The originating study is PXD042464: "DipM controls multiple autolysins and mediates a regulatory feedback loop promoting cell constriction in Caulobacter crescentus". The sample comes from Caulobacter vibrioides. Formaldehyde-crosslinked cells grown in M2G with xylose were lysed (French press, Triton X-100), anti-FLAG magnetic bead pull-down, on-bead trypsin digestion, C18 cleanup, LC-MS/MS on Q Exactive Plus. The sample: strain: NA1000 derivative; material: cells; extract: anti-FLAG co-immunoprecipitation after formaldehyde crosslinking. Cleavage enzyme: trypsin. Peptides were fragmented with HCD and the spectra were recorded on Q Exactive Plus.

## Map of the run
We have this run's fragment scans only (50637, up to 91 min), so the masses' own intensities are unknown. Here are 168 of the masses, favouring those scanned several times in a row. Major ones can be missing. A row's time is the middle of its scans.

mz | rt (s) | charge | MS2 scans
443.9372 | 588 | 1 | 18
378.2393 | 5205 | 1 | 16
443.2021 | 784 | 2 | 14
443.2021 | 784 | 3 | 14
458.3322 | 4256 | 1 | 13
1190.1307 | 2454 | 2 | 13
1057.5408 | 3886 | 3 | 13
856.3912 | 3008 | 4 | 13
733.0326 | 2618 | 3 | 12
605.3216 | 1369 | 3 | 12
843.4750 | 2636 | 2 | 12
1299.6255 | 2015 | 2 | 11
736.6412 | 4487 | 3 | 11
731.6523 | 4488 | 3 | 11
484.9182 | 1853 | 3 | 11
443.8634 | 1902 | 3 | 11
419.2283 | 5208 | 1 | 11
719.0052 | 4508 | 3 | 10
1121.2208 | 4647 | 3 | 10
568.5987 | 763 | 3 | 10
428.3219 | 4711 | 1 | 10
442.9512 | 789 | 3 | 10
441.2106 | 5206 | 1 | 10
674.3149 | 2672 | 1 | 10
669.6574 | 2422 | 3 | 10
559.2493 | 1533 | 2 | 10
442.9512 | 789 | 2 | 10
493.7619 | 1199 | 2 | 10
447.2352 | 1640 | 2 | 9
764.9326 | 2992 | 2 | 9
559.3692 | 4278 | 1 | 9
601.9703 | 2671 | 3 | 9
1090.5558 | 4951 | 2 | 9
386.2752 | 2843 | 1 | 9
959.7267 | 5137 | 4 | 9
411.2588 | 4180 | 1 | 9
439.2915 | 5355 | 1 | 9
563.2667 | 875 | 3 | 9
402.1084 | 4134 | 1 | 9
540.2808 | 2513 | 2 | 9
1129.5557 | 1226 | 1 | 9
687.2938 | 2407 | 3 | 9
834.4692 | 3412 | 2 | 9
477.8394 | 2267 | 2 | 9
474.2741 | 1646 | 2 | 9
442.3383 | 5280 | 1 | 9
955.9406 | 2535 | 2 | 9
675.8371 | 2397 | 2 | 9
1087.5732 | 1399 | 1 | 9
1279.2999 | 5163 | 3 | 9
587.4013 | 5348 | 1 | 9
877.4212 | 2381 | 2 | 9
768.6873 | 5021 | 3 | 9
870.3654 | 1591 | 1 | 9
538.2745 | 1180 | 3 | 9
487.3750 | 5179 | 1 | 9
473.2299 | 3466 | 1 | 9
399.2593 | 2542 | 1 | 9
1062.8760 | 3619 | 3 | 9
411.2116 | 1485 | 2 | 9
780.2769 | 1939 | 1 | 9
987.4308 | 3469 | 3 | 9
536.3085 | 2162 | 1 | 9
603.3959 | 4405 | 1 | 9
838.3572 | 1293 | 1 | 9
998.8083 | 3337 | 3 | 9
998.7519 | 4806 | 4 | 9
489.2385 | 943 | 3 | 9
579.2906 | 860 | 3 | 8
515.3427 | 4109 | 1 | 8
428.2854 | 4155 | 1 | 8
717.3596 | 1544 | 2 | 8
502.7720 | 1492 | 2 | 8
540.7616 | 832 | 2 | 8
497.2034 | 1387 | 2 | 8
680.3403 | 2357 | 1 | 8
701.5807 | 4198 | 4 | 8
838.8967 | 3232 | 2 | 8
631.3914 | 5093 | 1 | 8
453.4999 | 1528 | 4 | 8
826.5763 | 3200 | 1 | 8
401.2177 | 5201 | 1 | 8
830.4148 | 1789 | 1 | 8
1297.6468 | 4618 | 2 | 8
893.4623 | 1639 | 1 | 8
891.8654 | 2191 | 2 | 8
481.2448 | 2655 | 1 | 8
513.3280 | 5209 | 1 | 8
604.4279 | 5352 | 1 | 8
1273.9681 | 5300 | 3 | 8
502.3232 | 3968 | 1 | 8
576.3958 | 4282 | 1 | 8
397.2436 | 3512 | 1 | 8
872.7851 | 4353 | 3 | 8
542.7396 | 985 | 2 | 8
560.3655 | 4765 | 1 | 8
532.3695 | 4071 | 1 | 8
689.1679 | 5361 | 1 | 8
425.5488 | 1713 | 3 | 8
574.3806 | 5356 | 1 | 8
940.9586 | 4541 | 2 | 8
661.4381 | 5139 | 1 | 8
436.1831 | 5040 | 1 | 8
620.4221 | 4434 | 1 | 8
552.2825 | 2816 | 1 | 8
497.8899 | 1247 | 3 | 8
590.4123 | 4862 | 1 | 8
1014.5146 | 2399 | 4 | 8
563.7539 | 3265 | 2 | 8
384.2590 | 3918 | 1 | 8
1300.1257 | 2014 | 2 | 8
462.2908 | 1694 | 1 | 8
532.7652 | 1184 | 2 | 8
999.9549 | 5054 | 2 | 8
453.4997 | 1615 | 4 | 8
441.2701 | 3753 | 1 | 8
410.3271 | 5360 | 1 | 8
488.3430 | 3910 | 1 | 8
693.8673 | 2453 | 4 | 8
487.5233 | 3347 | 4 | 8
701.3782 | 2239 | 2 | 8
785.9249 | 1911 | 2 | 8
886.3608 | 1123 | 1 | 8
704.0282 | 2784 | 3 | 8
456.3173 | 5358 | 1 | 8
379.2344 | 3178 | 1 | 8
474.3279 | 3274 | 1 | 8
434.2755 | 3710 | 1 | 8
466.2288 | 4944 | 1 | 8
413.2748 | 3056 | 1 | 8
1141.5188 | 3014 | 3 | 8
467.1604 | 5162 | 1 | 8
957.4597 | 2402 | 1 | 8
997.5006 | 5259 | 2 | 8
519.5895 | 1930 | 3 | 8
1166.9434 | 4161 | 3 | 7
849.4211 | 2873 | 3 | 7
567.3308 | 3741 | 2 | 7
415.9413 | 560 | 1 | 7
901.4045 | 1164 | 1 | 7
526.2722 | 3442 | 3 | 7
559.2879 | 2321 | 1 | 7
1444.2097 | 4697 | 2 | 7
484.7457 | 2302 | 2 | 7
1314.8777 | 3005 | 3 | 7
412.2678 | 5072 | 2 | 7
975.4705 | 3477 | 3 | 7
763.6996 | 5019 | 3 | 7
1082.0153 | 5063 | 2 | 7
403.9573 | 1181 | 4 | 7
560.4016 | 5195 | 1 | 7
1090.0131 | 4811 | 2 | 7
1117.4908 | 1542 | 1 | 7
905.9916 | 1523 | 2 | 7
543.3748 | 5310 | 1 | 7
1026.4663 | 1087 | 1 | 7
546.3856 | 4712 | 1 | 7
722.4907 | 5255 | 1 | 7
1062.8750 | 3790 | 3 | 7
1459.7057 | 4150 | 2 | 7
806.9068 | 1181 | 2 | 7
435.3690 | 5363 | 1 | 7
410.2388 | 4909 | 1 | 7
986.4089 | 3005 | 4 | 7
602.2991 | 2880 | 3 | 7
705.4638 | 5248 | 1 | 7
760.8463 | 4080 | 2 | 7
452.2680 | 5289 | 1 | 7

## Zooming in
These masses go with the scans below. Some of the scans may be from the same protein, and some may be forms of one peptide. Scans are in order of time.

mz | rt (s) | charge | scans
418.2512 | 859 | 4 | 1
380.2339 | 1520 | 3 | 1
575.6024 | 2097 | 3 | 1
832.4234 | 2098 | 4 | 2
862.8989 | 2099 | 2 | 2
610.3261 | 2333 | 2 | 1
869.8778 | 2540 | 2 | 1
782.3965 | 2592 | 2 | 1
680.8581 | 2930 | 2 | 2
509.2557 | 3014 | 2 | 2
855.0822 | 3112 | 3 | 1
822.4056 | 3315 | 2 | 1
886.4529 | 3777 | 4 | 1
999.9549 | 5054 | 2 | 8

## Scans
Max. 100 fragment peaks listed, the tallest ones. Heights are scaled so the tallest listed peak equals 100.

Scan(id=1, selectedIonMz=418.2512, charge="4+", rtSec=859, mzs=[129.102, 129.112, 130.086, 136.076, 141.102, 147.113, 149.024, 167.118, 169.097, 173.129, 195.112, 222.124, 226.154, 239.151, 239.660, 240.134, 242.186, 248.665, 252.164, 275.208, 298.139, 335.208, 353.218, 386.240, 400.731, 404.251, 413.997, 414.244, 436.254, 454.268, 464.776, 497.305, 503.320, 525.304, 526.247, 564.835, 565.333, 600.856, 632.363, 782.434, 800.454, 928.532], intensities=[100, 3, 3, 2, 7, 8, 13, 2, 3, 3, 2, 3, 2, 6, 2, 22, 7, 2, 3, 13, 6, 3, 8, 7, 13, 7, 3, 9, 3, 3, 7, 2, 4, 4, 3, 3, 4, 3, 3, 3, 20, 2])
Interpretation: QKITASLKPAEVEKK [0.99]
From: Large ribosomal subunit protein uL13 (rplM, A0A0H3C7X8)
Marked peaks: 147.113 = y1, 275.208 = y2, 404.251 = y3, 503.320 = y4, 252.164 = y4++, 632.363 = y5, 800.454 = y7, 400.731 = y7++, 464.776 = y8++, 564.835 = y10++, 129.102 = y1-H2O, 130.086 = y1-NH3, 386.240 = y3-H2O, 782.434 = y7-H2O, 239.151 = b2-H2O, 240.134 = b2-NH3, 353.218 = b3-NH3, 454.268 = b4-NH3, 525.304 = b5-NH3, 413.997 = precursor-NH3++++, 141.102 = int. PA-CO, 169.097 = int. PA, 226.154 = int. KP, 242.186 = int. KI, 298.139 = int. PAE, 565.333 = y10++ M+1

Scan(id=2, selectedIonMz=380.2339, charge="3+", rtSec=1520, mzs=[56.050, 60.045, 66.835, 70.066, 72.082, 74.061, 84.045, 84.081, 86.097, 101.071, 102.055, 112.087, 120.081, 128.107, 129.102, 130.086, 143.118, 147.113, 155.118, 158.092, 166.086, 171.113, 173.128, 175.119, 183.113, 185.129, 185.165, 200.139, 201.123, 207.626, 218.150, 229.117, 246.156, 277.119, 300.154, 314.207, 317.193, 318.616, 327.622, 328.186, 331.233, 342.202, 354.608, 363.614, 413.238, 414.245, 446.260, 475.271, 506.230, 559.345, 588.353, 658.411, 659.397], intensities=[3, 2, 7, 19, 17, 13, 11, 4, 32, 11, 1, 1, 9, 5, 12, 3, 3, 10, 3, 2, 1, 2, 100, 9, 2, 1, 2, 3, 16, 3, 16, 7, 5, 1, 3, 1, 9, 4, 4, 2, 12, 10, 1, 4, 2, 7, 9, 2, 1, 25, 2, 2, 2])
Interpretation: not identified
Several fragments fit a peptide of similar m/z: TVIDLAK (2+), giving 147.113 = y1, 201.123 = b2, 218.150 = y2, 314.207 = b3, 331.233 = y3, 446.260 = y4, 559.345 = y5, 658.411 = y6

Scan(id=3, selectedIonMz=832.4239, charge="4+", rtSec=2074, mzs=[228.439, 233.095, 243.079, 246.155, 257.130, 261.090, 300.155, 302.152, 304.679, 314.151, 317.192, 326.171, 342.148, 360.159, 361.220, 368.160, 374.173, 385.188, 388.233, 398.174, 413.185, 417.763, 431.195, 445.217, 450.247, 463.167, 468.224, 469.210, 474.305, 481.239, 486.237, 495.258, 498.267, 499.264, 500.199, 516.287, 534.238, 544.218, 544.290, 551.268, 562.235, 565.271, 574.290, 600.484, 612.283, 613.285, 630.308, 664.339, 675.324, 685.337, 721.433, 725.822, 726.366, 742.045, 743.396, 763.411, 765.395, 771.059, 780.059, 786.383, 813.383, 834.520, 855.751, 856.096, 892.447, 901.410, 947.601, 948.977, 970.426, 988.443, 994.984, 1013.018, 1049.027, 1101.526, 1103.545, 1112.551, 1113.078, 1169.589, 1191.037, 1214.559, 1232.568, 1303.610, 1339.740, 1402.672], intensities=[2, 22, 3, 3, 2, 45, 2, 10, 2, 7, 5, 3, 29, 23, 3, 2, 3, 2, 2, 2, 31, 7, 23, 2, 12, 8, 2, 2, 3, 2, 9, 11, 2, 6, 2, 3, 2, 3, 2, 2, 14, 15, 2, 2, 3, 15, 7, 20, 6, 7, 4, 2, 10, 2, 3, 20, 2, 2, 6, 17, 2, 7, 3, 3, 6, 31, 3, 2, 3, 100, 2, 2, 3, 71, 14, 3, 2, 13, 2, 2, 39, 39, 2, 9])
Interpretation: KQLTHLLIYNN[+0.9840]GEHPHQAQNPEVVDFAGR [0.80]; alternatively KQLTHLLIYN[+0.9840]NGEHPHQAQNPEVVDFAGR [0.15]
From: Large ribosomal subunit protein uL13 (rplM, A0A0H3C7X8)
Marked peaks under the best match: 450.247 = y4, 565.271 = y5, 664.339 = y6, 763.411 = y7, 892.447 = y8, 495.258 = y9++, 1103.545 = y10, 1303.610 = y23++, 304.679 = b5++, 721.433 = b6, 361.220 = b6++, 834.520 = b7, 417.763 = b7++, 947.601 = b8, 474.305 = b8++, 1339.740 = b11, 948.977 = b16++, 1013.018 = b17++, 1112.551 = b19++, 742.045 = b19+++, 1169.589 = b20++, 780.059 = b20+++, 326.171 = int. PEV

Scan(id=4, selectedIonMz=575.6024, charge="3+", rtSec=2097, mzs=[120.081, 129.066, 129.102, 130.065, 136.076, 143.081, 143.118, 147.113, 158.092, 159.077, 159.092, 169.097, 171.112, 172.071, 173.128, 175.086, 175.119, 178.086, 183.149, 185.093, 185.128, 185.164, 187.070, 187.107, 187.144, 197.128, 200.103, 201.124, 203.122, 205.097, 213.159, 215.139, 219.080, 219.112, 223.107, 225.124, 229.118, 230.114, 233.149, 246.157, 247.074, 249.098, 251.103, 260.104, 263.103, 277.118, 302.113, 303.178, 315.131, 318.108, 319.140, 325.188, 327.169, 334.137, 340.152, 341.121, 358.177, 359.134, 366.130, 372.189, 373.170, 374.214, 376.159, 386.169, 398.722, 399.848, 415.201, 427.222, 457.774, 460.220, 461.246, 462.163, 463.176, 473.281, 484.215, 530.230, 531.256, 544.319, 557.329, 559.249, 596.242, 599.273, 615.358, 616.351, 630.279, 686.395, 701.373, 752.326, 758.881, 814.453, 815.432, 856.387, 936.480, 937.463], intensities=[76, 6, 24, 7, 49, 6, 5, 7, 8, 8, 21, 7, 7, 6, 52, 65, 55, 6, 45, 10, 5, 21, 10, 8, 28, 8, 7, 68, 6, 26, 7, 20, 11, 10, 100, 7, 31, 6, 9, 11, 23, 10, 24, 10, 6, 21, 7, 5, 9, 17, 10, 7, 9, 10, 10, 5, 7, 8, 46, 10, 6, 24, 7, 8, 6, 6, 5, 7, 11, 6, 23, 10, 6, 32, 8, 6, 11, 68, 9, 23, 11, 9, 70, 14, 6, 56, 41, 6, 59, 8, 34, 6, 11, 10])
Interpretation: SYDMVEDAQAAAVQAR [0.99]
From: Zinc metalloprotease (CCNA_02914, A0A0H3CAA6)
Marked peaks: 175.119 = y1, 246.157 = y2, 374.214 = y3, 473.281 = y4, 544.319 = y5, 615.358 = y6, 686.395 = y7, 814.453 = y8, 251.103 = b2, 366.130 = b3, 596.242 = b5, 158.092 = y1-NH3, 223.107 = a2, 315.131 = int. DAQ, 386.169 = int. DAQA, 136.076 = Imm-Y

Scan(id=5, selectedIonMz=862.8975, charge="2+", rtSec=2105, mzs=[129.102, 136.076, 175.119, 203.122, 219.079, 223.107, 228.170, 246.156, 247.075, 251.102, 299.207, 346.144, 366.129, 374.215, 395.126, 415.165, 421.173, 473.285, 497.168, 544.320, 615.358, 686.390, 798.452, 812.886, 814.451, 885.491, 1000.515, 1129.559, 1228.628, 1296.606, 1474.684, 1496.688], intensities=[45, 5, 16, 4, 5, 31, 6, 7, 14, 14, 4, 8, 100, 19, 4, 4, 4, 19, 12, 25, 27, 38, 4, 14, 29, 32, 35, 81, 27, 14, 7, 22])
Same neutral mass as scan 4, in a different charge state and at about the same time. The peaks in common include scan 4's y1, y2, y3, y4, y5, y6, y7 and y8.
Interpretation: SYDMVEDAQAAAVQAR [0.99]
From: Zinc metalloprotease (CCNA_02914, A0A0H3CAA6)
Marked peaks: 175.119 = y1, 246.156 = y2, 374.215 = y3, 473.285 = y4, 544.320 = y5, 615.358 = y6, 686.390 = y7, 814.451 = y8, 885.491 = y9, 1000.515 = y10, 1129.559 = y11, 1228.628 = y12, 1474.684 = y14, 251.102 = b2, 366.129 = b3, 497.168 = b4, 223.107 = a2, 219.079 = int. DM-CO, 247.075 = int. DM, 346.144 = int. DMV, 136.076 = Imm-Y

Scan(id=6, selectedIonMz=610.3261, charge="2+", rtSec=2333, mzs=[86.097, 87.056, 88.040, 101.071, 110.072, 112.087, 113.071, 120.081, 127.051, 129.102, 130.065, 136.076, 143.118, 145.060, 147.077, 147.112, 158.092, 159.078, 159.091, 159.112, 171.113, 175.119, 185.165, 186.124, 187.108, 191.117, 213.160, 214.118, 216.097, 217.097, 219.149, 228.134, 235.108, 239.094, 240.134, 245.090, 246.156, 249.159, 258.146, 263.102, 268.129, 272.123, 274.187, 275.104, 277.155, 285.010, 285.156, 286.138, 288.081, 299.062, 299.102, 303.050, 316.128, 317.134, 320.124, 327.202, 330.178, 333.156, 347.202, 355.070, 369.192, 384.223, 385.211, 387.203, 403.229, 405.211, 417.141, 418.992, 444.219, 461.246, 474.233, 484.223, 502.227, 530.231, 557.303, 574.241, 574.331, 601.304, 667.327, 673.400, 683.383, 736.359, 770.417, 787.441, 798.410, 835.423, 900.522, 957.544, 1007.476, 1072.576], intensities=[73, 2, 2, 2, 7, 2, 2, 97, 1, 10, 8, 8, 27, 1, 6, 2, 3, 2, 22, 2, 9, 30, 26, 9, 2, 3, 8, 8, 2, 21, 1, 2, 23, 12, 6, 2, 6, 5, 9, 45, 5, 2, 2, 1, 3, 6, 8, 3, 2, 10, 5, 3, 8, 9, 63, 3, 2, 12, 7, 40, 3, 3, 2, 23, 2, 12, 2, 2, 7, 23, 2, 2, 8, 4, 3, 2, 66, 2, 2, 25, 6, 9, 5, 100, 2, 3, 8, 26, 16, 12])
Interpretation: FDGINVINTAR [0.99]
From: Zinc metalloprotease (CCNA_02914, A0A0H3CAA6)
Marked peaks: 175.119 = y1, 246.156 = y2, 347.202 = y3, 461.246 = y4, 574.331 = y5, 673.400 = y6, 787.441 = y7, 900.522 = y8, 957.544 = y9, 1072.576 = y10, 263.102 = b2, 320.124 = b3, 158.092 = y1-NH3, 330.178 = y3-NH3, 444.219 = y4-NH3, 557.303 = y5-NH3, 770.417 = y7-NH3, 245.090 = b2-H2O, 235.108 = a2, 143.118 = int. GI-CO, 171.113 = int. GI, 185.165 = int. VI-CO, 186.124 = int. NV-CO, 213.160 = int. VI, 214.118 = int. NV, 216.097 = int. NT, 228.134 = int. IN, 285.156 = int. GIN, 286.138 = int. DGI, 327.202 = int. INV, 384.223 = int. GINV, 86.097 = Imm-L/I, 87.056 = Imm-N, 88.040 = Imm-D, 112.087 = Imm-R-NH3, 120.081 = Imm-F

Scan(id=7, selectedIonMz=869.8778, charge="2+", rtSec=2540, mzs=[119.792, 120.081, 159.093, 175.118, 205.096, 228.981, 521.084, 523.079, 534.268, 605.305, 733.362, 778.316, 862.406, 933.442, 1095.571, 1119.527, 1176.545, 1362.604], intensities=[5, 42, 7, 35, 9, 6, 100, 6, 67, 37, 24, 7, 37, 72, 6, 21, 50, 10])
Interpretation: FGDGGEGWAEQAPFDR [0.99]
From: Protein-L-isoaspartate O-methyltransferase (pcm, B8GX51)
Marked peaks: 175.118 = y1, 534.268 = y4, 605.305 = y5, 733.362 = y6, 862.406 = y7, 933.442 = y8, 1119.527 = y9, 1176.545 = y10, 1362.604 = y12, 205.096 = b2, 120.081 = Imm-F, 159.093 = Imm-W

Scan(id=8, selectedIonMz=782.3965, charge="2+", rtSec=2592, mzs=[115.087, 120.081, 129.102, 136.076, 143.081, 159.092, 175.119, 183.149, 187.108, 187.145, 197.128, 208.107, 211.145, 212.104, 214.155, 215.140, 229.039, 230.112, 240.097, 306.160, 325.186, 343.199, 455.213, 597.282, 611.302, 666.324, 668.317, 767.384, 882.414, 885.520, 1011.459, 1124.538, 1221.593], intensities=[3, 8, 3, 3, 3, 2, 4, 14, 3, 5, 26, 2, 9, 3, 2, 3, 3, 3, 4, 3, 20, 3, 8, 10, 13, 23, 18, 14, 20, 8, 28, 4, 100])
Interpretation: ITQPLEDVAYQMR [0.99]
From: Zinc metalloprotease (CCNA_02914, A0A0H3CAA6)
Marked peaks: 175.119 = y1, 306.160 = y2, 597.282 = y4, 668.317 = y5, 767.384 = y6, 882.414 = y7, 1011.459 = y8, 1124.538 = y9, 1221.593 = y10, 611.302 = y10++, 215.140 = b2, 343.199 = b3, 666.324 = y11-H2O++, 197.128 = b2-H2O, 325.186 = b3-H2O, 187.145 = a2, 183.149 = int. PL-CO, 211.145 = int. PL, 212.104 = int. TQ-H2O, 230.112 = int. TQ, 455.213 = int. PLED, 136.076 = Imm-Y

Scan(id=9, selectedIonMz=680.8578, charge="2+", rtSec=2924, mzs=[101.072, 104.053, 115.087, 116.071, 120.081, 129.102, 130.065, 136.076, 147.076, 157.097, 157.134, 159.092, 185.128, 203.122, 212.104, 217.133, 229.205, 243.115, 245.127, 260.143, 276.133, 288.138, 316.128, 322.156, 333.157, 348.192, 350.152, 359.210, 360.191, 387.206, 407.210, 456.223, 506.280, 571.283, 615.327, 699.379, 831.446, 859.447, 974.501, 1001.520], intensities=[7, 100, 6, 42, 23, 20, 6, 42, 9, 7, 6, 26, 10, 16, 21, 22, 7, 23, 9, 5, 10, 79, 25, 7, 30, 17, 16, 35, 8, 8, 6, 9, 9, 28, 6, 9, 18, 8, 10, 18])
Interpretation: unassigned

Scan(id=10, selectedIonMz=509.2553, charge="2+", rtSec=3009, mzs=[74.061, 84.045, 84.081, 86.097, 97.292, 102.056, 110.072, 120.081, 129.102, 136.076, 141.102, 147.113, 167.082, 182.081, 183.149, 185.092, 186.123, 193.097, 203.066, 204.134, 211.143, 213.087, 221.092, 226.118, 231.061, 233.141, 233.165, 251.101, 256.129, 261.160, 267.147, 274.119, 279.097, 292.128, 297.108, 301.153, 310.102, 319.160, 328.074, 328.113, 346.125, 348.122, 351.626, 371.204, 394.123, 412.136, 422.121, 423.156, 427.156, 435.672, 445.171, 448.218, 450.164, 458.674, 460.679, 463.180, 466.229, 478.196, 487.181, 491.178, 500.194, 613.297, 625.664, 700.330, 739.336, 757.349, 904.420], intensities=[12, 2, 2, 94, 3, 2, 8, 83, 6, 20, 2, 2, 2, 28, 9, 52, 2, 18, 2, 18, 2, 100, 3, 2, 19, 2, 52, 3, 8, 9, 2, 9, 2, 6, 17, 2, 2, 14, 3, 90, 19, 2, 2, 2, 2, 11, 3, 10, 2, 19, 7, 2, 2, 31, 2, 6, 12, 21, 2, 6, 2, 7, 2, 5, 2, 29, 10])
Interpretation: LFGSFFDGK [0.99]
From: Zinc metalloprotease (CCNA_02914, A0A0H3CAA6)
Marked peaks: 147.113 = y1, 204.134 = y2, 319.160 = y3, 466.229 = y4, 613.297 = y5, 700.330 = y6, 757.349 = y7, 904.420 = y8, 261.160 = b2, 129.102 = y1-H2O, 186.123 = y2-H2O, 301.153 = y3-H2O, 448.218 = y4-H2O, 739.336 = y7-H2O, 233.165 = a2, 274.119 = int. FGS-H2O, 292.128 = int. FGS, 84.081 = Imm-K-NH3, 86.097 = Imm-L/I, 120.081 = Imm-F

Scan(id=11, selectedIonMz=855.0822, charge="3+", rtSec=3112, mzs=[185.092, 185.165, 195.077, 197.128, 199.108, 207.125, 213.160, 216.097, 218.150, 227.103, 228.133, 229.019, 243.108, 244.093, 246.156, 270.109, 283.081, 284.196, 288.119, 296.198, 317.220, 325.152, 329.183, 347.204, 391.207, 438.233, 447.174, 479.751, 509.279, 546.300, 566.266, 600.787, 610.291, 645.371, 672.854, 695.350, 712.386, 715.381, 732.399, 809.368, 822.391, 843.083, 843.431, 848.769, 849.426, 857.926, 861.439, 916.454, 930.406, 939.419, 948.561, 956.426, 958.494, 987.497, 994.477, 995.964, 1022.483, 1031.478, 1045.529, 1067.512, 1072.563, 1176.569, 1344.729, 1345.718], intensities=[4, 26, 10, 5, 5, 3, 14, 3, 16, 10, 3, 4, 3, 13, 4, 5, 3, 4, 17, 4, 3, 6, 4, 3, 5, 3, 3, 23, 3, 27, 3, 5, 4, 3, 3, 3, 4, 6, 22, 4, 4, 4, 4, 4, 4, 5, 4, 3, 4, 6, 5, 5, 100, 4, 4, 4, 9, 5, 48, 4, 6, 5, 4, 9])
Interpretation: VIANGAWGFAATNNMSPESVAQTAR [0.99]
From: Zinc metalloprotease (CCNA_02914, A0A0H3CAA6)
Marked peaks: 246.156 = y2, 347.204 = y3, 546.300 = y5, 645.371 = y6, 732.399 = y7, 861.439 = y8, 958.494 = y9, 479.751 = y9++, 1045.529 = y10, 1176.569 = y11, 213.160 = b2, 284.196 = b3, 712.386 = b7, 987.497 = b10, 715.381 = y7-NH3, 843.431 = y8-H2O, 438.233 = b5-NH3, 695.350 = b7-NH3, 185.165 = a2, 185.092 = int. SP, 199.108 = int. PE-CO, 216.097 = int. TN, 227.103 = int. PE, 243.108 = int. ANG

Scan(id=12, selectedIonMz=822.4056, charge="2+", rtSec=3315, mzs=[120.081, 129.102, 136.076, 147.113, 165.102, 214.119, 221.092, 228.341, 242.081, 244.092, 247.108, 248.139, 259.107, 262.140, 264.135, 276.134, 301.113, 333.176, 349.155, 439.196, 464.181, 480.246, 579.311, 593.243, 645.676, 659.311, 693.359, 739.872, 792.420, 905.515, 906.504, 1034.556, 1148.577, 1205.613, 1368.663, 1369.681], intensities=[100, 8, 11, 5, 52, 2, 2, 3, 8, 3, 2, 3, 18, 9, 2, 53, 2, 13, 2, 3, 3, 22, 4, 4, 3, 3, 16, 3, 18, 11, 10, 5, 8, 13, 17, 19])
Interpretation: FQYGNEIVNVFADK [0.99]
From: Zinc metalloprotease (CCNA_02914, A0A0H3CAA6)
Marked peaks: 147.113 = y1, 262.140 = y2, 333.176 = y3, 480.246 = y4, 579.311 = y5, 693.359 = y6, 792.420 = y7, 905.515 = y8, 1034.556 = y9, 1148.577 = y10, 1205.613 = y11, 1368.663 = y12, 276.134 = b2, 439.196 = b3, 129.102 = y1-H2O, 739.872 = y13-H2O++, 259.107 = b2-NH3, 593.243 = b5-NH3, 248.139 = a2, 214.119 = int. VN, 221.092 = int. YG, 244.092 = int. NE, 301.113 = int. GNE, 120.081 = Imm-F, 136.076 = Imm-Y

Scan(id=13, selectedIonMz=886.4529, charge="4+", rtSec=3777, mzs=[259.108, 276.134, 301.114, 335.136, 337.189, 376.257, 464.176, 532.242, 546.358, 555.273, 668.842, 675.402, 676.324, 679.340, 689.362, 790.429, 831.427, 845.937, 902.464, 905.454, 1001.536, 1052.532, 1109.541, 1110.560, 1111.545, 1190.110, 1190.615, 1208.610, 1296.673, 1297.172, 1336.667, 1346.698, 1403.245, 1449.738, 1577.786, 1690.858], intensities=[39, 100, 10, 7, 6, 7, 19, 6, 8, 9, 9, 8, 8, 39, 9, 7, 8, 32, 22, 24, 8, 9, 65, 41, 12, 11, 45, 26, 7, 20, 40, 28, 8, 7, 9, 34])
Interpretation: FQYGNEIVNVFADKVQPGSLGAVGFDDEGIKTK [0.90]
From: Zinc metalloprotease (CCNA_02914, A0A0H3CAA6)
Marked peaks: 376.257 = y3, 546.358 = y5, 675.402 = y6, 790.429 = y7, 905.454 = y8, 1052.532 = y9, 1109.541 = y10, 555.273 = y10++, 1208.610 = y11, 1336.667 = y13, 668.842 = y13++, 1449.738 = y14, 1690.858 = y17, 845.937 = y17++, 1190.110 = y23++, 1296.673 = y25++, 276.134 = b2, 1190.615 = y11-H2O, 259.108 = b2-NH3, 301.114 = int. GNE, 335.136 = int. YGN, 464.176 = int. YGNE, 1297.172 = y25++ M+1

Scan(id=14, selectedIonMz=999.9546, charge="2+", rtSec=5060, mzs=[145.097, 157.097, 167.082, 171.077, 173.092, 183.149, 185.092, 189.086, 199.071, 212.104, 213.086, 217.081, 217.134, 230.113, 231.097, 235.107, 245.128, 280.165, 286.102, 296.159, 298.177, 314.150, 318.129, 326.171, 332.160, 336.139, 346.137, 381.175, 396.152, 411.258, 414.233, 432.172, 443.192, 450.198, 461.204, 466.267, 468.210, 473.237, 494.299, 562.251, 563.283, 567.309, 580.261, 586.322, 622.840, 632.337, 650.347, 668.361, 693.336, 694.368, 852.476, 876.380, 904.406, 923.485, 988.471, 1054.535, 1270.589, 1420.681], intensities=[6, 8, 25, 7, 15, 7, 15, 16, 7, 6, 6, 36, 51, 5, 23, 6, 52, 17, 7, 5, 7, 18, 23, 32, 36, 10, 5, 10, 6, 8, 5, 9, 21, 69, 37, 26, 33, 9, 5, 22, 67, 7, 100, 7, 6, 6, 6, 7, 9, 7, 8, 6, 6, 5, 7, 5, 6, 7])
Interpretation: unknown

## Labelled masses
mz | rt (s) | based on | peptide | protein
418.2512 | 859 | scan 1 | QKITASLKPAEVEKK | rplM
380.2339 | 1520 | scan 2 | unlabelled | -
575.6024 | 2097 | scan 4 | SYDMVEDAQAAAVQAR | Zinc metalloprotease (A0A0H3CAA6)
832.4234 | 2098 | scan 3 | KQLTHLLIYNN[+0.9840]GEHPHQAQNPEVVDFAGR (site uncertain) | rplM
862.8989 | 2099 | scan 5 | SYDMVEDAQAAAVQAR | Zinc metalloprotease (A0A0H3CAA6)
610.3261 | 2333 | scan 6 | FDGINVINTAR | Zinc metalloprotease (A0A0H3CAA6)
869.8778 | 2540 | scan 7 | FGDGGEGWAEQAPFDR | pcm
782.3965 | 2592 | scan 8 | ITQPLEDVAYQMR | Zinc metalloprotease (A0A0H3CAA6)
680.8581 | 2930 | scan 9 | unlabelled | -
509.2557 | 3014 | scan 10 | LFGSFFDGK | Zinc metalloprotease (A0A0H3CAA6)
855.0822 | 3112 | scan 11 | VIANGAWGFAATNNMSPESVAQTAR | Zinc metalloprotease (A0A0H3CAA6)
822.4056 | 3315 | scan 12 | FQYGNEIVNVFADK | Zinc metalloprotease (A0A0H3CAA6)
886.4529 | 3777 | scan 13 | FQYGNEIVNVFADKVQPGSLGAVGFDDEGIKTK | Zinc metalloprotease (A0A0H3CAA6)
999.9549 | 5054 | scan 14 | unlabelled | -

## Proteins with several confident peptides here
- Scans 1 and 3: 2 peptides of Large ribosomal subunit protein uL13 (rplM, A0A0H3C7X8). These scans cover residues 2-16 and 121-149 of its 157 residues.
- Scans 4, 5, 6, 8, 10, 11, 12 and 13: 7 peptides of Zinc metalloprotease (CCNA_02914, A0A0H3CAA6). These scans cover residues 93-117, 263-278, 339-371, 473-485, 504-512 and 530-540 of its 543 residues.